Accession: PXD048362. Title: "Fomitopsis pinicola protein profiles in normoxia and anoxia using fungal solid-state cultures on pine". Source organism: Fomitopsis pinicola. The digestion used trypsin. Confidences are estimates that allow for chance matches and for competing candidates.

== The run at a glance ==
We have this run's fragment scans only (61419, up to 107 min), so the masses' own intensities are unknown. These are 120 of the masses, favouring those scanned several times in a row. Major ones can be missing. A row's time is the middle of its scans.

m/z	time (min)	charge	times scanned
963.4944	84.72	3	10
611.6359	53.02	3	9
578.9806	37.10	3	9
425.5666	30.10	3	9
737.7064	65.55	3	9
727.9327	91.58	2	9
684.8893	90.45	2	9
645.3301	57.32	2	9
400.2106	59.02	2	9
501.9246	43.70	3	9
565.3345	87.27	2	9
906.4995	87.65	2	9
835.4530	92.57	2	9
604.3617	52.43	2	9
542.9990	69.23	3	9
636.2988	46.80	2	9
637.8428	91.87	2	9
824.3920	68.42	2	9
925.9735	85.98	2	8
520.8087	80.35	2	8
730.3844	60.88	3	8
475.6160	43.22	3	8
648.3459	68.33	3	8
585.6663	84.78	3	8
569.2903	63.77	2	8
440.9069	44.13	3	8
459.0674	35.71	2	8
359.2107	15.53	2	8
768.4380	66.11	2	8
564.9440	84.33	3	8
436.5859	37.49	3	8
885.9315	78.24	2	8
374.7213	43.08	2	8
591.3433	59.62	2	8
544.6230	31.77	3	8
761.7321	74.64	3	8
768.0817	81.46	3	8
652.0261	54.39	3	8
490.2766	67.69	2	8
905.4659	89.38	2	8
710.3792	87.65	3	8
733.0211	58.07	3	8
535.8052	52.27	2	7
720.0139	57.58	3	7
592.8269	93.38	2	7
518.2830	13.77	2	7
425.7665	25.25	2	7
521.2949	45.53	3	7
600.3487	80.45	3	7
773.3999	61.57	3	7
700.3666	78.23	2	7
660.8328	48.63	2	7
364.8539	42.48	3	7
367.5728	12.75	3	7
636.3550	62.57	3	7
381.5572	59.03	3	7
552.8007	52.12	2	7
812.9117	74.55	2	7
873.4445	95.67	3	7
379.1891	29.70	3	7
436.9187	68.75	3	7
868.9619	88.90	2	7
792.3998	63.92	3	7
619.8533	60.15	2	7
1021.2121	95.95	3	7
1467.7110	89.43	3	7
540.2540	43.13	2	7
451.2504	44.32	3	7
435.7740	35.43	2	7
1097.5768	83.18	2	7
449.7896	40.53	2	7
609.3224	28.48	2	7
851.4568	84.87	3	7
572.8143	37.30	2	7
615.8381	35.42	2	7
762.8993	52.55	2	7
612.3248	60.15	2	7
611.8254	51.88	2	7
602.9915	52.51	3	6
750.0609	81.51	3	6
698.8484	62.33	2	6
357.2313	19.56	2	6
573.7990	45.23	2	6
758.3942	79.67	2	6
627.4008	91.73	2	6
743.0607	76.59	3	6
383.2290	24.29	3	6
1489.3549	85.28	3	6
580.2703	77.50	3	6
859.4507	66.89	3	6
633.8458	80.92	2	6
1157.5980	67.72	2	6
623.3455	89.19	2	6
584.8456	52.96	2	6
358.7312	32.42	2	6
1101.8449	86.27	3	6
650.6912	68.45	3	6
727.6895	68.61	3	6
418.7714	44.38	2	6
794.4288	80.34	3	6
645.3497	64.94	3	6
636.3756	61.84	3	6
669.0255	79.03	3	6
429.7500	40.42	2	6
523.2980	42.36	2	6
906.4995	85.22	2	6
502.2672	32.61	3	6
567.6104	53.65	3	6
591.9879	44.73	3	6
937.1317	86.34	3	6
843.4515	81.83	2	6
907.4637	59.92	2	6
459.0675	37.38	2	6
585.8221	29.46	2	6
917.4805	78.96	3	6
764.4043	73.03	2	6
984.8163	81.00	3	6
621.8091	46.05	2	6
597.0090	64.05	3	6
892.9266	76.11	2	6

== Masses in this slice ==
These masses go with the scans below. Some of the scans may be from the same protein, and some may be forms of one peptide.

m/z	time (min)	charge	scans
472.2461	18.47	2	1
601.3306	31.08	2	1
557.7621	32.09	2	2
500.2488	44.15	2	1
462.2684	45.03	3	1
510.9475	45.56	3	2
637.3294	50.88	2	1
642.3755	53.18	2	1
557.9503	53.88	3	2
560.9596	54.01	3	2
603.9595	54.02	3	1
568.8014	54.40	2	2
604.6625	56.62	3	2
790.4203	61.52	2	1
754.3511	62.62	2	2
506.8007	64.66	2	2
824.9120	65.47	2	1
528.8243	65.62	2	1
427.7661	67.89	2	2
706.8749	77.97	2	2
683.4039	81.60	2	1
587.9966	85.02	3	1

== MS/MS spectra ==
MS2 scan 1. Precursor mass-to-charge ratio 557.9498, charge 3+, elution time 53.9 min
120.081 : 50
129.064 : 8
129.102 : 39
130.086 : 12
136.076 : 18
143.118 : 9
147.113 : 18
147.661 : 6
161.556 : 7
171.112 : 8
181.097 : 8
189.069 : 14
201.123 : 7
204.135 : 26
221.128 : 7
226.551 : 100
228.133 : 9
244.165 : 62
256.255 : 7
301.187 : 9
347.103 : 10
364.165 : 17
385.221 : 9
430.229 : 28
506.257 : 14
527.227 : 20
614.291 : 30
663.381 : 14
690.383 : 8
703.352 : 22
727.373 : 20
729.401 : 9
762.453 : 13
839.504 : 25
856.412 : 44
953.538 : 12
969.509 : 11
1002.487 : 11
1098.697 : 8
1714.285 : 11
Best candidate: RIDGDGLEIIC[Carbamidomethyl]ADPK
Confidence: high
Protein: Trehalase (FOMPIDRAFT_96258, S8FJS7, Fomitopsis schrenkii)
Fragment matches:
| m/z | ion |
|---|---|
| 129.102 | y1-18 |
| 130.086 | y1-17 |
| 147.113 | y1 |
| 244.165 | y2 |
| 347.103 | int(C[Carbamidomethyl]AD) |
| 385.221 | b3 |
| 430.229 | y4 |
| 614.291 | b6 |
| 703.352 | y6 |
| 727.373 | b7 |
| 856.412 | b8 |
| 969.509 | b9 |

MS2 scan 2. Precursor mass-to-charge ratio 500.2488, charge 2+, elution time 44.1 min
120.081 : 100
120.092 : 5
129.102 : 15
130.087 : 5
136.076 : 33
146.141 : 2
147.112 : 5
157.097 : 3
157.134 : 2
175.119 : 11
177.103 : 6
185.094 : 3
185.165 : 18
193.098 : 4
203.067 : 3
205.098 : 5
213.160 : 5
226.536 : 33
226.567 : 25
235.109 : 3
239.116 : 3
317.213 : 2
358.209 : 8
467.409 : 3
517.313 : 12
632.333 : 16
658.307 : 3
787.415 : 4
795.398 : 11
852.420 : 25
Best candidate: FGYDQLTR
Confidence: high
Protein: Aldehyde dehydrogenase domain-containing protein (FOMPIDRAFT_101659, S8F5X6, Fomitopsis schrenkii)
Fragment matches:
| m/z | ion |
|---|---|
| 120.081 | imm(F) |
| 136.076 | imm(Y) |
| 175.119 | y1 |
| 177.103 | a2 |
| 205.098 | b2 |
| 517.313 | y4 |
| 632.333 | y5 |
| 795.398 | y6 |
| 852.420 | y7 |

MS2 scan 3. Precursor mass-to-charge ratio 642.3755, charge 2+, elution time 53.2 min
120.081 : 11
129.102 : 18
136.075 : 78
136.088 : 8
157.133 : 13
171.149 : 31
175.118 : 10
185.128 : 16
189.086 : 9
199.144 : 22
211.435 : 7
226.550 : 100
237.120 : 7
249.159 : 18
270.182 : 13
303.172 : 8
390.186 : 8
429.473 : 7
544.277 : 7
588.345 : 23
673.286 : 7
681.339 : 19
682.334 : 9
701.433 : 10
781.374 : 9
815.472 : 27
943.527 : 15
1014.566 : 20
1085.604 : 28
Best candidate: VVAAQNIAASLAR
Confidence: high
Protein: Uncharacterized protein (FOMPIDRAFT_97491, S8FA02, Fomitopsis schrenkii)
Fragment matches:
| m/z | ion |
|---|---|
| 171.149 | a2 |
| 175.118 | y1 |
| 199.144 | b2 |
| 270.182 | b3 |
| 588.345 | y6 |
| 701.433 | y7 |
| 815.472 | y8 |
| 943.527 | y9 |
| 1014.566 | y10 |
| 1085.604 | y11 |

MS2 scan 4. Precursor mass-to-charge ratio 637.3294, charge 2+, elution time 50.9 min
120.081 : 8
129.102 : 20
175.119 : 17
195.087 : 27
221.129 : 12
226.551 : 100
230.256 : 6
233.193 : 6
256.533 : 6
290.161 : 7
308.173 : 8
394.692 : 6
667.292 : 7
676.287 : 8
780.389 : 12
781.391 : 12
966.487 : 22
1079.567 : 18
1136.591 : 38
Best candidate: HGLSVLEFSER
Confidence: high
Protein: Trehalase (FOMPIDRAFT_96258, S8FJS7, Fomitopsis schrenkii)
Fragment matches:
| m/z | ion |
|---|---|
| 120.081 | imm(F) |
| 175.119 | y1 |
| 195.087 | b2 |
| 290.161 | b3-18 |
| 308.173 | b3 |
| 780.389 | y6 |
| 781.391 | y6+i |
| 966.487 | y8 |
| 1079.567 | y9 |
| 1136.591 | y10 |

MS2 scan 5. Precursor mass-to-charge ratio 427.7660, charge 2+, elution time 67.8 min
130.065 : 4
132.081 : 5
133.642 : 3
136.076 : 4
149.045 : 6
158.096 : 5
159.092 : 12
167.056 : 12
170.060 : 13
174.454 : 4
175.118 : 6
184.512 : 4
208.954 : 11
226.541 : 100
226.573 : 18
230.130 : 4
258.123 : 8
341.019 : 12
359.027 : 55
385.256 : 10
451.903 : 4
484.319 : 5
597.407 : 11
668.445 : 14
Best candidate: WALVPLR
Confidence: high
Protein: Aldehyde dehydrogenase domain-containing protein (FOMPIDRAFT_101659, S8F5X6, Fomitopsis schrenkii)
Fragment matches:
| m/z | ion |
|---|---|
| 159.092 | imm(W) |
| 175.118 | y1 |
| 230.130 | a2 |
| 258.123 | b2 |
| 385.256 | y3 |
| 484.319 | y4 |
| 597.407 | y5 |
| 668.445 | y6 |

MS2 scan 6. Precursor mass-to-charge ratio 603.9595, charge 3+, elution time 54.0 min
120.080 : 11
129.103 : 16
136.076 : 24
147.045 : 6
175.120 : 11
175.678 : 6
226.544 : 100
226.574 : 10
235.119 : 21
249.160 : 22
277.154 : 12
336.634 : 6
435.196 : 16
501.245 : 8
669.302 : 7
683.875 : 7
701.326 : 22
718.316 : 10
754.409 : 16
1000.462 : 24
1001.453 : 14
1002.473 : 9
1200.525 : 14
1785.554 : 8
Best candidate: IYVPHAEPAMAEYYR
Confidence: high
Protein: Trehalase (FOMPIDRAFT_96258, S8FJS7, Fomitopsis schrenkii)
Fragment matches:
| m/z | ion |
|---|---|
| 136.076 | imm(Y) |
| 175.120 | y1 |
| 249.160 | a2 |
| 277.154 | b2 |
| 435.196 | int(PHAE) |
| 501.245 | y3 |
| 669.302 | y11^2 |
| 701.326 | y5 |
| 1000.462 | y8 |
| 1200.525 | y10 |

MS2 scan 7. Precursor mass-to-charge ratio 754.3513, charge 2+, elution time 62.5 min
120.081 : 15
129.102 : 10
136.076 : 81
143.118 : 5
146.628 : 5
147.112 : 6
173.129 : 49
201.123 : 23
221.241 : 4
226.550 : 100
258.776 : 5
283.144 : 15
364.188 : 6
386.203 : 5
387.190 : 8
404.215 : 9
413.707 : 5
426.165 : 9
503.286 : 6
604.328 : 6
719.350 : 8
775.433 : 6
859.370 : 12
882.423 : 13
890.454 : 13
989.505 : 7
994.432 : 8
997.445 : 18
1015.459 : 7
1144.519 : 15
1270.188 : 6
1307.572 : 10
Best candidate: SLYFDYDTVQEK
Confidence: high
Protein: Trehalase (FOMPIDRAFT_96258, S8FJS7, Fomitopsis schrenkii)
Fragment matches:
| m/z | ion |
|---|---|
| 120.081 | imm(F) |
| 129.102 | y1-18 |
| 136.076 | imm(Y) |
| 147.112 | y1 |
| 173.129 | a2 |
| 201.123 | b2 |
| 364.188 | b3 |
| 386.203 | y3-18 |
| 387.190 | y3-17 |
| 404.215 | y3 |
| 426.165 | int(YFD) |
| 503.286 | y4 |
| 604.328 | y5 |
| 719.350 | y6 |
| 882.423 | y7 |
| 997.445 | y8 |
| 1144.519 | y9 |
| 1307.572 | y10 |

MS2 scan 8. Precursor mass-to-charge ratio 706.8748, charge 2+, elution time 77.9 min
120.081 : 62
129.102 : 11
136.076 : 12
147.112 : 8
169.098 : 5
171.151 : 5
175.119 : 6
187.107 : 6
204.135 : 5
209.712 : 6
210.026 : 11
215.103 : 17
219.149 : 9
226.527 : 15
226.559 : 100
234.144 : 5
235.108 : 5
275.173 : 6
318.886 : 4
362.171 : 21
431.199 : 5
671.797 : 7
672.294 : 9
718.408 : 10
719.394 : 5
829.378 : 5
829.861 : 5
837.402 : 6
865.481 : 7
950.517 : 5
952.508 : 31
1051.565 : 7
Best candidate: VDFVSFTGSVVAGK
Confidence: fairly high
Protein: Aldehyde dehydrogenase domain-containing protein (FOMPIDRAFT_101659, S8F5X6, Fomitopsis schrenkii)
Fragment matches:
| m/z | ion |
|---|---|
| 120.081 | imm(F) |
| 129.102 | y1-18 |
| 147.112 | y1 |
| 187.107 | a2 |
| 204.135 | y2 |
| 215.103 | b2 |
| 235.108 | int(SF) |
| 275.173 | y3 |
| 362.171 | b3 |
| 718.408 | y8 |
| 865.481 | y9 |
| 952.508 | y10 |
| 1051.565 | y11 |

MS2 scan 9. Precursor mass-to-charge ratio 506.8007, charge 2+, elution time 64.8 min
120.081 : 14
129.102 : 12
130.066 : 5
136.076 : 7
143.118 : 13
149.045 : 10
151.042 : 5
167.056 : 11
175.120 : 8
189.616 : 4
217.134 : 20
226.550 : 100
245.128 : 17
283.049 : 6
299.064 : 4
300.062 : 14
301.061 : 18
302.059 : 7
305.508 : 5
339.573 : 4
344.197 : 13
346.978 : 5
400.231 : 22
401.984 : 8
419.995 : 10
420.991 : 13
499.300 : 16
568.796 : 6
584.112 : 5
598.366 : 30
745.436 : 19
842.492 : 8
Best candidate: GIPFVVPGAR
Confidence: high
Protein: Trehalase (FOMPIDRAFT_96258, S8FJS7, Fomitopsis schrenkii)
Fragment matches:
| m/z | ion |
|---|---|
| 120.081 | imm(F) |
| 143.118 | a2 |
| 175.120 | y1 |
| 344.197 | int(PFV) |
| 400.231 | y4 |
| 499.300 | y5 |
| 598.366 | y6 |
| 745.436 | y7 |
| 842.492 | y8 |

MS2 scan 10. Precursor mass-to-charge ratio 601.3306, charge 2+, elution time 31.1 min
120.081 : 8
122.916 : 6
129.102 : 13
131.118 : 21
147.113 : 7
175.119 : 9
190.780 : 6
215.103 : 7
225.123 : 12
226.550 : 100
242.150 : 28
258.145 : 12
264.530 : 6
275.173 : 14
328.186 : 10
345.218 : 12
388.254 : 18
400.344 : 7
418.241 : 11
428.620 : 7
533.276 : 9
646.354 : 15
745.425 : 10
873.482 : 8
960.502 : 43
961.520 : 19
Best candidate: LQSQVLDATAR
Confidence: high
Protein: Mitochondrial carrier (FOMPIDRAFT_142699, S8F8K4, Fomitopsis schrenkii)
Fragment matches:
| m/z | ion |
|---|---|
| 175.119 | y1 |
| 225.123 | b2-17 |
| 242.150 | b2 |
| 328.186 | int(VLD) |
| 418.241 | y4 |
| 533.276 | y5 |
| 646.354 | y6 |
| 745.425 | y7 |
| 873.482 | y8 |
| 960.502 | y9 |

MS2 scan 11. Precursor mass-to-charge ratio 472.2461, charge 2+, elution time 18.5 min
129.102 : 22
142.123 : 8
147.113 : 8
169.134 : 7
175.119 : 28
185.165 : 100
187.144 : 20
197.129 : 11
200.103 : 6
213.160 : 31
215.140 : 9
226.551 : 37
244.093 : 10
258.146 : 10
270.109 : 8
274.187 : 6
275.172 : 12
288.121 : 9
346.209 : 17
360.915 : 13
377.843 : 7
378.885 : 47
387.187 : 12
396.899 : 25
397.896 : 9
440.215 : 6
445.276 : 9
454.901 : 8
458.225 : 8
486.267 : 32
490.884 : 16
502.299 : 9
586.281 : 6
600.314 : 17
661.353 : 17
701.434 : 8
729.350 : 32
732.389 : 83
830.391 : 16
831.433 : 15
Best candidate: LTENPVDR
Confidence: high
Protein: Trehalase (FOMPIDRAFT_96258, S8FJS7, Fomitopsis schrenkii)
Fragment matches:
| m/z | ion |
|---|---|
| 175.119 | y1 |
| 187.144 | a2 |
| 197.129 | b2-18 |
| 215.140 | b2 |
| 440.215 | b4-18 |
| 458.225 | b4 |
| 486.267 | y4 |
| 600.314 | y5 |
| 729.350 | y6 |
| 830.391 | y7 |
Likely interfering peptide: LVASEVAQK (2+), giving y1 147.113, b2 213.160, y2 275.172, y3 346.209, y4 445.276, y6 661.353, y7 732.389

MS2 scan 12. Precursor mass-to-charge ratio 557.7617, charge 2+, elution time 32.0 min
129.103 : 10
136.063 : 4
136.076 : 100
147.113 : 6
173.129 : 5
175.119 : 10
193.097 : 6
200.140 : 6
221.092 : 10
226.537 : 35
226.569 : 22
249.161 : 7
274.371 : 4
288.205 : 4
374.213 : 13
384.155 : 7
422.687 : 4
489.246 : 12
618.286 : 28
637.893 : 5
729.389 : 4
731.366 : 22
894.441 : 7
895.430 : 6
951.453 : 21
Best candidate: YGYLEDAQR
Confidence: high
Protein: Trehalase (FOMPIDRAFT_96258, S8FJS7, Fomitopsis schrenkii)
Fragment matches:
| m/z | ion |
|---|---|
| 136.076 | imm(Y) |
| 175.119 | y1 |
| 193.097 | a2 |
| 221.092 | b2 |
| 374.213 | y3 |
| 384.155 | b3 |
| 489.246 | y4 |
| 618.286 | y5 |
| 731.366 | y6 |
| 894.441 | y7 |
| 951.453 | y8 |

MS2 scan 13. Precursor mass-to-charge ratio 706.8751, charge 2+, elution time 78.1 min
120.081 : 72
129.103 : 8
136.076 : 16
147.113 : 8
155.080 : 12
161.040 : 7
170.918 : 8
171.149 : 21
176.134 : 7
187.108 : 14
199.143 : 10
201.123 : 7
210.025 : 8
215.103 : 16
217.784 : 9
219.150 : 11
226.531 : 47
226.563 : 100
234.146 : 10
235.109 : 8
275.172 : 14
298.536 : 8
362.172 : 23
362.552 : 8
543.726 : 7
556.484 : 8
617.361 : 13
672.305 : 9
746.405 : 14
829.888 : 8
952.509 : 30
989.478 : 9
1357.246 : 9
The same precursor as scan 8 and at about the same time. Recurring here: that scan's b2, b3, y1, y3 and y10.
Best candidate: VDFVSFTGSVVAGK
Confidence: fairly high
Protein: Aldehyde dehydrogenase domain-containing protein (FOMPIDRAFT_101659, S8F5X6, Fomitopsis schrenkii)
Fragment matches:
| m/z | ion |
|---|---|
| 120.081 | imm(F) |
| 129.103 | y1-18 |
| 147.113 | y1 |
| 187.108 | a2 |
| 215.103 | b2 |
| 275.172 | y3 |
| 362.172 | b3 |
| 617.361 | y7 |
| 952.509 | y10 |

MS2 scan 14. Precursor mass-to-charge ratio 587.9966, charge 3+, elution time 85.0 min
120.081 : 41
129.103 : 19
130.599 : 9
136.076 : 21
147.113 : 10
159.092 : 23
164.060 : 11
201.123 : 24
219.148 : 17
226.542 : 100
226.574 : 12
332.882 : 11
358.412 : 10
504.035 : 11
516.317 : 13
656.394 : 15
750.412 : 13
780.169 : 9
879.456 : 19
Best candidate: KLSDLVVQEYAELVR
Confidence: fairly high
Protein: Uncharacterized protein (FOMPIDRAFT_97491, S8FA02, Fomitopsis schrenkii)
Fragment matches:
| m/z | ion |
|---|---|
| 136.076 | imm(Y) |
| 516.317 | y4 |
| 656.394 | b6 |
| 750.412 | y6 |
| 879.456 | y7 |

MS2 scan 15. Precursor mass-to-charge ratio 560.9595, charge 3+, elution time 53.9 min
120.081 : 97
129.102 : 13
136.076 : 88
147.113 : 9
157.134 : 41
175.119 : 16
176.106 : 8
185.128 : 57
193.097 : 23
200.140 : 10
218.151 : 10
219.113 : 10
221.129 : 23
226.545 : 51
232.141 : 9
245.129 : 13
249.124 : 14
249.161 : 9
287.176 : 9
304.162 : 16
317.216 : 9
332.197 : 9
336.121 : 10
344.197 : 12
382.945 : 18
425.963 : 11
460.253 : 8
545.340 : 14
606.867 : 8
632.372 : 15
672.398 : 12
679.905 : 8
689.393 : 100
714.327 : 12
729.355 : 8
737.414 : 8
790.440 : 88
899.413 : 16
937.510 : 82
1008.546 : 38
Best candidate: IYVHESVYEPFVAK
Confidence: fairly high
Protein: Aldehyde dehydrogenase domain-containing protein (FOMPIDRAFT_101659, S8F5X6, Fomitopsis schrenkii)
Fragment matches:
| m/z | ion |
|---|---|
| 120.081 | imm(F) |
| 129.102 | y1-18 |
| 136.076 | imm(Y) |
| 147.113 | y1 |
| 200.140 | y2-18 |
| 218.151 | y2 |
| 249.161 | a2 |
| 317.216 | y3 |
| 344.197 | int(PFV) |
| 729.355 | b6 |
Likely interfering peptide: IAFTGSTLVGR (2+), giving y1 175.119, b2 185.128, y2 232.141, b3 332.197, y5 545.340, y6 632.372, y7 689.393, y8 790.440, y9 937.510, y10 1008.546

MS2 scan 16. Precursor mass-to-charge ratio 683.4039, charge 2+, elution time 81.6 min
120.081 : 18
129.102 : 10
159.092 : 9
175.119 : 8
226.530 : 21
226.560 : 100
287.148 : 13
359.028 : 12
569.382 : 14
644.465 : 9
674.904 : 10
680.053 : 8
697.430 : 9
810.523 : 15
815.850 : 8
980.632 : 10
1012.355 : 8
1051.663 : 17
Best candidate: QWAGLIQPIALR
Confidence: high
Protein: non-specific serine/threonine protein kinase (FOMPIDRAFT_1134622, S8DLB3, Fomitopsis schrenkii)
Fragment matches:
| m/z | ion |
|---|---|
| 159.092 | imm(W) |
| 175.119 | y1 |
| 287.148 | a2 |
| 569.382 | y5 |
| 674.904 | prec-17^2 |
| 697.430 | y6 |
| 810.523 | y7 |
| 980.632 | y9 |
| 1051.663 | y10 |

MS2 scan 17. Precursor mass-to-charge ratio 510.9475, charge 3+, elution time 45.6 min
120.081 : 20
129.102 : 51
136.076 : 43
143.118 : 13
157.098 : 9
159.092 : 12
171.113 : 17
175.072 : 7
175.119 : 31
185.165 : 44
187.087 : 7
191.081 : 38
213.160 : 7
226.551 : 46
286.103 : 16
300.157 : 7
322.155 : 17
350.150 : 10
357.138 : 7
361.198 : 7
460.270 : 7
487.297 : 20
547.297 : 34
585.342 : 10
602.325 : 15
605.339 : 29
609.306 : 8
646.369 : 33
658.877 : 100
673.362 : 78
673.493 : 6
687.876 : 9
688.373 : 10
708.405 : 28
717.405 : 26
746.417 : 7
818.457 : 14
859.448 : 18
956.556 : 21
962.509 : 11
Best candidate: GVGLELGGKDPAYVR
Confidence: fairly high
Protein: Aldehyde dehydrogenase domain-containing protein (FOMPIDRAFT_101659, S8F5X6, Fomitopsis schrenkii)
Fragment matches:
| m/z | ion |
|---|---|
| 129.102 | a2 |
| 136.076 | imm(Y) |
| 157.098 | b2 |
| 175.119 | y1 |
| 300.157 | int(GLE) |
| 605.339 | y5 |
| 687.876 | y13^2 |
| 688.373 | y13^2+i |
| 962.509 | y9 |

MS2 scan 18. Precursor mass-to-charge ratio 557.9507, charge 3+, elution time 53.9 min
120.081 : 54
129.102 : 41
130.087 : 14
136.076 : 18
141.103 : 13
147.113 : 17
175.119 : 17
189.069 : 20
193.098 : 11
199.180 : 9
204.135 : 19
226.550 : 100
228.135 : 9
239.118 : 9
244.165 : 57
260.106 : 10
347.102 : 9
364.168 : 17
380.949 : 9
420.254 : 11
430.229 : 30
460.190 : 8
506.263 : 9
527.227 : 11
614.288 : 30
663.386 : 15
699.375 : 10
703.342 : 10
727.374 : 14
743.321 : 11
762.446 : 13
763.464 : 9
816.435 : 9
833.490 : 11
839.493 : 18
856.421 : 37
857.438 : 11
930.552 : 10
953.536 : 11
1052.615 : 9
Same precursor as scan 1 and at about the same time. Recurring here: scan 1's b6, b7, b8, y1, y2, y4 and y6.
Best candidate: RIDGDGLEIIC[Carbamidomethyl]ADPK
Confidence: high
Protein: Trehalase (FOMPIDRAFT_96258, S8FJS7, Fomitopsis schrenkii)
Fragment matches:
| m/z | ion |
|---|---|
| 129.102 | y1-18 |
| 130.087 | y1-17 |
| 147.113 | y1 |
| 244.165 | y2 |
| 347.102 | int(C[Carbamidomethyl]AD) |
| 430.229 | y4 |
| 614.288 | b6 |
| 699.375 | a7 |
| 703.342 | y6 |
| 727.374 | b7 |
| 816.435 | y7 |
| 856.421 | b8 |

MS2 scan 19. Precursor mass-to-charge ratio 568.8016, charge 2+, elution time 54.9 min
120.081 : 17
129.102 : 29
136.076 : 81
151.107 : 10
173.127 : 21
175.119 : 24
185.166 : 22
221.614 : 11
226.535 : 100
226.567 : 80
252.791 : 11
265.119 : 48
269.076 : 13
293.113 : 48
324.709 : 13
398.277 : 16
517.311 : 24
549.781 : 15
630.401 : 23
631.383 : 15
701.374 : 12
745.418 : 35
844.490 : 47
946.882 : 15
Best candidate: YEVDIGTAIR
Confidence: high
Protein: Trehalase (FOMPIDRAFT_96258, S8FJS7, Fomitopsis schrenkii)
Fragment matches:
| m/z | ion |
|---|---|
| 136.076 | imm(Y) |
| 175.119 | y1 |
| 265.119 | a2 |
| 293.113 | b2 |
| 517.311 | y5 |
| 630.401 | y6 |
| 745.418 | y7 |
| 844.490 | y8 |

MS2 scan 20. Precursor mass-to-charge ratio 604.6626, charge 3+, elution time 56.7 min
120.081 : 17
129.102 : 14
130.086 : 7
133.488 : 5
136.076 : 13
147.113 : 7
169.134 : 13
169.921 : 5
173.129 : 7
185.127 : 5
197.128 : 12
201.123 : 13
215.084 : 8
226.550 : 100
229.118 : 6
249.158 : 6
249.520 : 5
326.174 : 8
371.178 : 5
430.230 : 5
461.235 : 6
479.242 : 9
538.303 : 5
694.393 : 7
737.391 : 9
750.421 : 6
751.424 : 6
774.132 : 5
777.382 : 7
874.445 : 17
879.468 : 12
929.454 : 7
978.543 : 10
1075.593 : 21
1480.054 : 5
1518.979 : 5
Best candidate: LGTAVTGHPVLYMDPLK
Confidence: fairly high
Protein: Uncharacterized protein (FOMPIDRAFT_1048511, S8FJN3, Fomitopsis schrenkii)
Fragment matches:
| m/z | ion |
|---|---|
| 129.102 | y1-18 |
| 130.086 | y1-17 |
| 136.076 | imm(Y) |
| 147.113 | y1 |
| 326.174 | int(DPL) |
| 538.303 | y9^2 |
| 737.391 | b8 |
| 879.468 | y7 |
| 978.543 | y8 |
| 1075.593 | y9 |

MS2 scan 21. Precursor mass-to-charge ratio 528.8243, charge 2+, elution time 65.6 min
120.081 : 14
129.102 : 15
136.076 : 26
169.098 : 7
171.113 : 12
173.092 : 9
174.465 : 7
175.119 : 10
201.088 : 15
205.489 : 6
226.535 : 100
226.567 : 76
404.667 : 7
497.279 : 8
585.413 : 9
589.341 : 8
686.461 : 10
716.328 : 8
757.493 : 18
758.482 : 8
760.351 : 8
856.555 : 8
Best candidate: EAVATLLLAR
Confidence: high
Protein: Mitochondrial carrier (FOMPIDRAFT_142699, S8F8K4, Fomitopsis schrenkii)
Fragment matches:
| m/z | ion |
|---|---|
| 173.092 | a2 |
| 175.119 | y1 |
| 201.088 | b2 |
| 585.413 | y5 |
| 686.461 | y6 |
| 757.493 | y7 |
| 856.555 | y8 |

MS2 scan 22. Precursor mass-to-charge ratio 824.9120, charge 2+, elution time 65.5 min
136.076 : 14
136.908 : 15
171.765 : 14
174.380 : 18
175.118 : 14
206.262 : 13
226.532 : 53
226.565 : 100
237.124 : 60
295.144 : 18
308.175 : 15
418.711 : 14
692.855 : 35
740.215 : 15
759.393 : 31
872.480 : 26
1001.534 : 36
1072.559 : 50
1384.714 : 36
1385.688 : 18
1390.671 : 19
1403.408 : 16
Best candidate: TYPSQAELNDIIER
Confidence: fairly high
Protein: Aldehyde dehydrogenase domain-containing protein (FOMPIDRAFT_101659, S8F5X6, Fomitopsis schrenkii)
Fragment matches:
| m/z | ion |
|---|---|
| 136.076 | imm(Y) |
| 175.118 | y1 |
| 237.124 | a2 |
| 692.855 | y12^2 |
| 759.393 | y6 |
| 872.480 | y7 |
| 1001.534 | y8 |
| 1072.559 | y9 |
| 1384.714 | y12 |

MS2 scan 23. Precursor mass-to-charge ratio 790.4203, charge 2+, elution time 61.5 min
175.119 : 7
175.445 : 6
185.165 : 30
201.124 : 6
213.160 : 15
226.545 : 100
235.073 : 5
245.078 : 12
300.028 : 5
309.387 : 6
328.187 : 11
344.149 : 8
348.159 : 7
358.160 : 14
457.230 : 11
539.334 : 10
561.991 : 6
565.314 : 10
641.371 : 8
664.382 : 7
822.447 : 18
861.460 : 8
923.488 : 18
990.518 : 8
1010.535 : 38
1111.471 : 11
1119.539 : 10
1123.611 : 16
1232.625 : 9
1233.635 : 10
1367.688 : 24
Best candidate: IVDELSTGTVYLNR
Confidence: high
Protein: Aldehyde dehydrogenase domain-containing protein (FOMPIDRAFT_101659, S8F5X6, Fomitopsis schrenkii)
Fragment matches:
| m/z | ion |
|---|---|
| 175.119 | y1 |
| 185.165 | a2 |
| 201.124 | int(LS) |
| 213.160 | b2 |
| 245.078 | int(DE) |
| 328.187 | b3 |
| 344.149 | int(VDE) |
| 358.160 | int(DEL) |
| 457.230 | b4 |
| 565.314 | y4 |
| 664.382 | y5 |
| 822.447 | y7 |
| 923.488 | y8 |
| 1010.535 | y9 |
| 1123.611 | y10 |
| 1367.688 | y12 |
Likely interfering peptide: M[Oxidation]SLIEEGYPQQIR (2+), giving b2 235.073, b3 348.159, y5 641.371, y7 861.460, y9 1119.539, y10 1232.625

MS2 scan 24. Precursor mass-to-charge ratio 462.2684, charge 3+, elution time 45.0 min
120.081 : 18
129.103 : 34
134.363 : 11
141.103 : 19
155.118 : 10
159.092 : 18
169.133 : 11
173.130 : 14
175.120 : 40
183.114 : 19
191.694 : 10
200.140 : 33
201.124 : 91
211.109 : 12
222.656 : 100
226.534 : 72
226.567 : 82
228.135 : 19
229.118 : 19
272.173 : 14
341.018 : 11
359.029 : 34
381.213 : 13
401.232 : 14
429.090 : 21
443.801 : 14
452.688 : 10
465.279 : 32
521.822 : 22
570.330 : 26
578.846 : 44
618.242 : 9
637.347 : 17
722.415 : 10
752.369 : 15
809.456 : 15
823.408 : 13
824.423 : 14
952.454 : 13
Best candidate: DLNLKLEDIRR
Confidence: high
Protein: GOLD domain-containing protein (FOMPIDRAFT_1030349, S8FH54, Fomitopsis schrenkii)
Fragment matches:
| m/z | ion |
|---|---|
| 175.120 | y1 |
| 200.140 | int(LN-28) |
| 201.124 | a2 |
| 211.109 | b2-18 |
| 222.656 | y3^2 |
| 228.135 | int(LN) |
| 229.118 | b2 |
| 401.232 | y6^2 |
| 465.279 | y7^2 |
| 521.822 | y8^2 |
| 570.330 | y9-17^2 |
| 578.846 | y9^2 |

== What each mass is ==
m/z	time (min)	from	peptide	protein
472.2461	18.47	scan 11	LTENPVDR	Trehalase (S8FJS7)
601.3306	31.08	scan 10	LQSQVLDATAR	Mitochondrial carrier (S8F8K4)
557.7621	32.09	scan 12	YGYLEDAQR	Trehalase (S8FJS7)
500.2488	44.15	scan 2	FGYDQLTR	Aldehyde dehydrogenase domain-containing protein (S8F5X6)
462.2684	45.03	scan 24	DLNLKLEDIRR	GOLD domain-containing protein (S8FH54)
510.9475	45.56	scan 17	GVGLELGGKDPAYVR	Aldehyde dehydrogenase domain-containing protein (S8F5X6)
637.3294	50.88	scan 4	HGLSVLEFSER	Trehalase (S8FJS7)
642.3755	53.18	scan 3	VVAAQNIAASLAR	Uncharacterized protein (S8FA02)
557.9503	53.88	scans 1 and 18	RIDGDGLEIIC[Carbamidomethyl]ADPK	Trehalase (S8FJS7)
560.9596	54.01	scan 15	IYVHESVYEPFVAK	Aldehyde dehydrogenase domain-containing protein (S8F5X6)
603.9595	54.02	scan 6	IYVPHAEPAMAEYYR	Trehalase (S8FJS7)
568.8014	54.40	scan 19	YEVDIGTAIR	Trehalase (S8FJS7)
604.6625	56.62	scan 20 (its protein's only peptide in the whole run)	LGTAVTGHPVLYMDPLK	Uncharacterized protein (S8FJN3) (rests on one peptide)
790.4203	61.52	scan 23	IVDELSTGTVYLNR	Aldehyde dehydrogenase domain-containing protein (S8F5X6)
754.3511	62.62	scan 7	SLYFDYDTVQEK	Trehalase (S8FJS7)
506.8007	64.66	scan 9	GIPFVVPGAR	Trehalase (S8FJS7)
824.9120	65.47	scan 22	TYPSQAELNDIIER	Aldehyde dehydrogenase domain-containing protein (S8F5X6)
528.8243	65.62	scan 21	EAVATLLLAR	Mitochondrial carrier (S8F8K4)
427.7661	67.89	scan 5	WALVPLR	Aldehyde dehydrogenase domain-containing protein (S8F5X6)
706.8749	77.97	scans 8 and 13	VDFVSFTGSVVAGK	Aldehyde dehydrogenase domain-containing protein (S8F5X6)
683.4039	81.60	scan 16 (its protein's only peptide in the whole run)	QWAGLIQPIALR	non-specific serine/threonine protein kinase (S8DLB3) (rests on one peptide)
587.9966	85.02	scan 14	KLSDLVVQEYAELVR	Uncharacterized protein (S8FA02)

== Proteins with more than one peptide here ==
- Scans 1, 4, 6, 7, 9, 11, 12, 18 and 19: 8 peptides of Trehalase (FOMPIDRAFT_96258, S8FJS7, Fomitopsis schrenkii). These scans cover residues 158-165, 181-195, 205-219, 273-282, 421-431, 482-491, 555-566 and 646-654 of its 777 residues.
- Scans 2, 5, 8, 13, 15, 17, 22 and 23: 7 peptides of Aldehyde dehydrogenase domain-containing protein (FOMPIDRAFT_101659, S8F5X6, Fomitopsis schrenkii). These scans cover residues 24-37, 45-51, 208-221, 234-248, 278-291, 421-434 and 459-466 of its 477 residues.
- Scans 3 and 14: 2 peptides of Uncharacterized protein (FOMPIDRAFT_97491, S8FA02, Fomitopsis schrenkii). These scans cover residues 163-177 and 438-450 of its 1012 residues.
- Scans 10 and 21: 2 peptides of Mitochondrial carrier (FOMPIDRAFT_142699, S8F8K4, Fomitopsis schrenkii). These scans cover residues 33-43 and 212-221 of its 328 residues.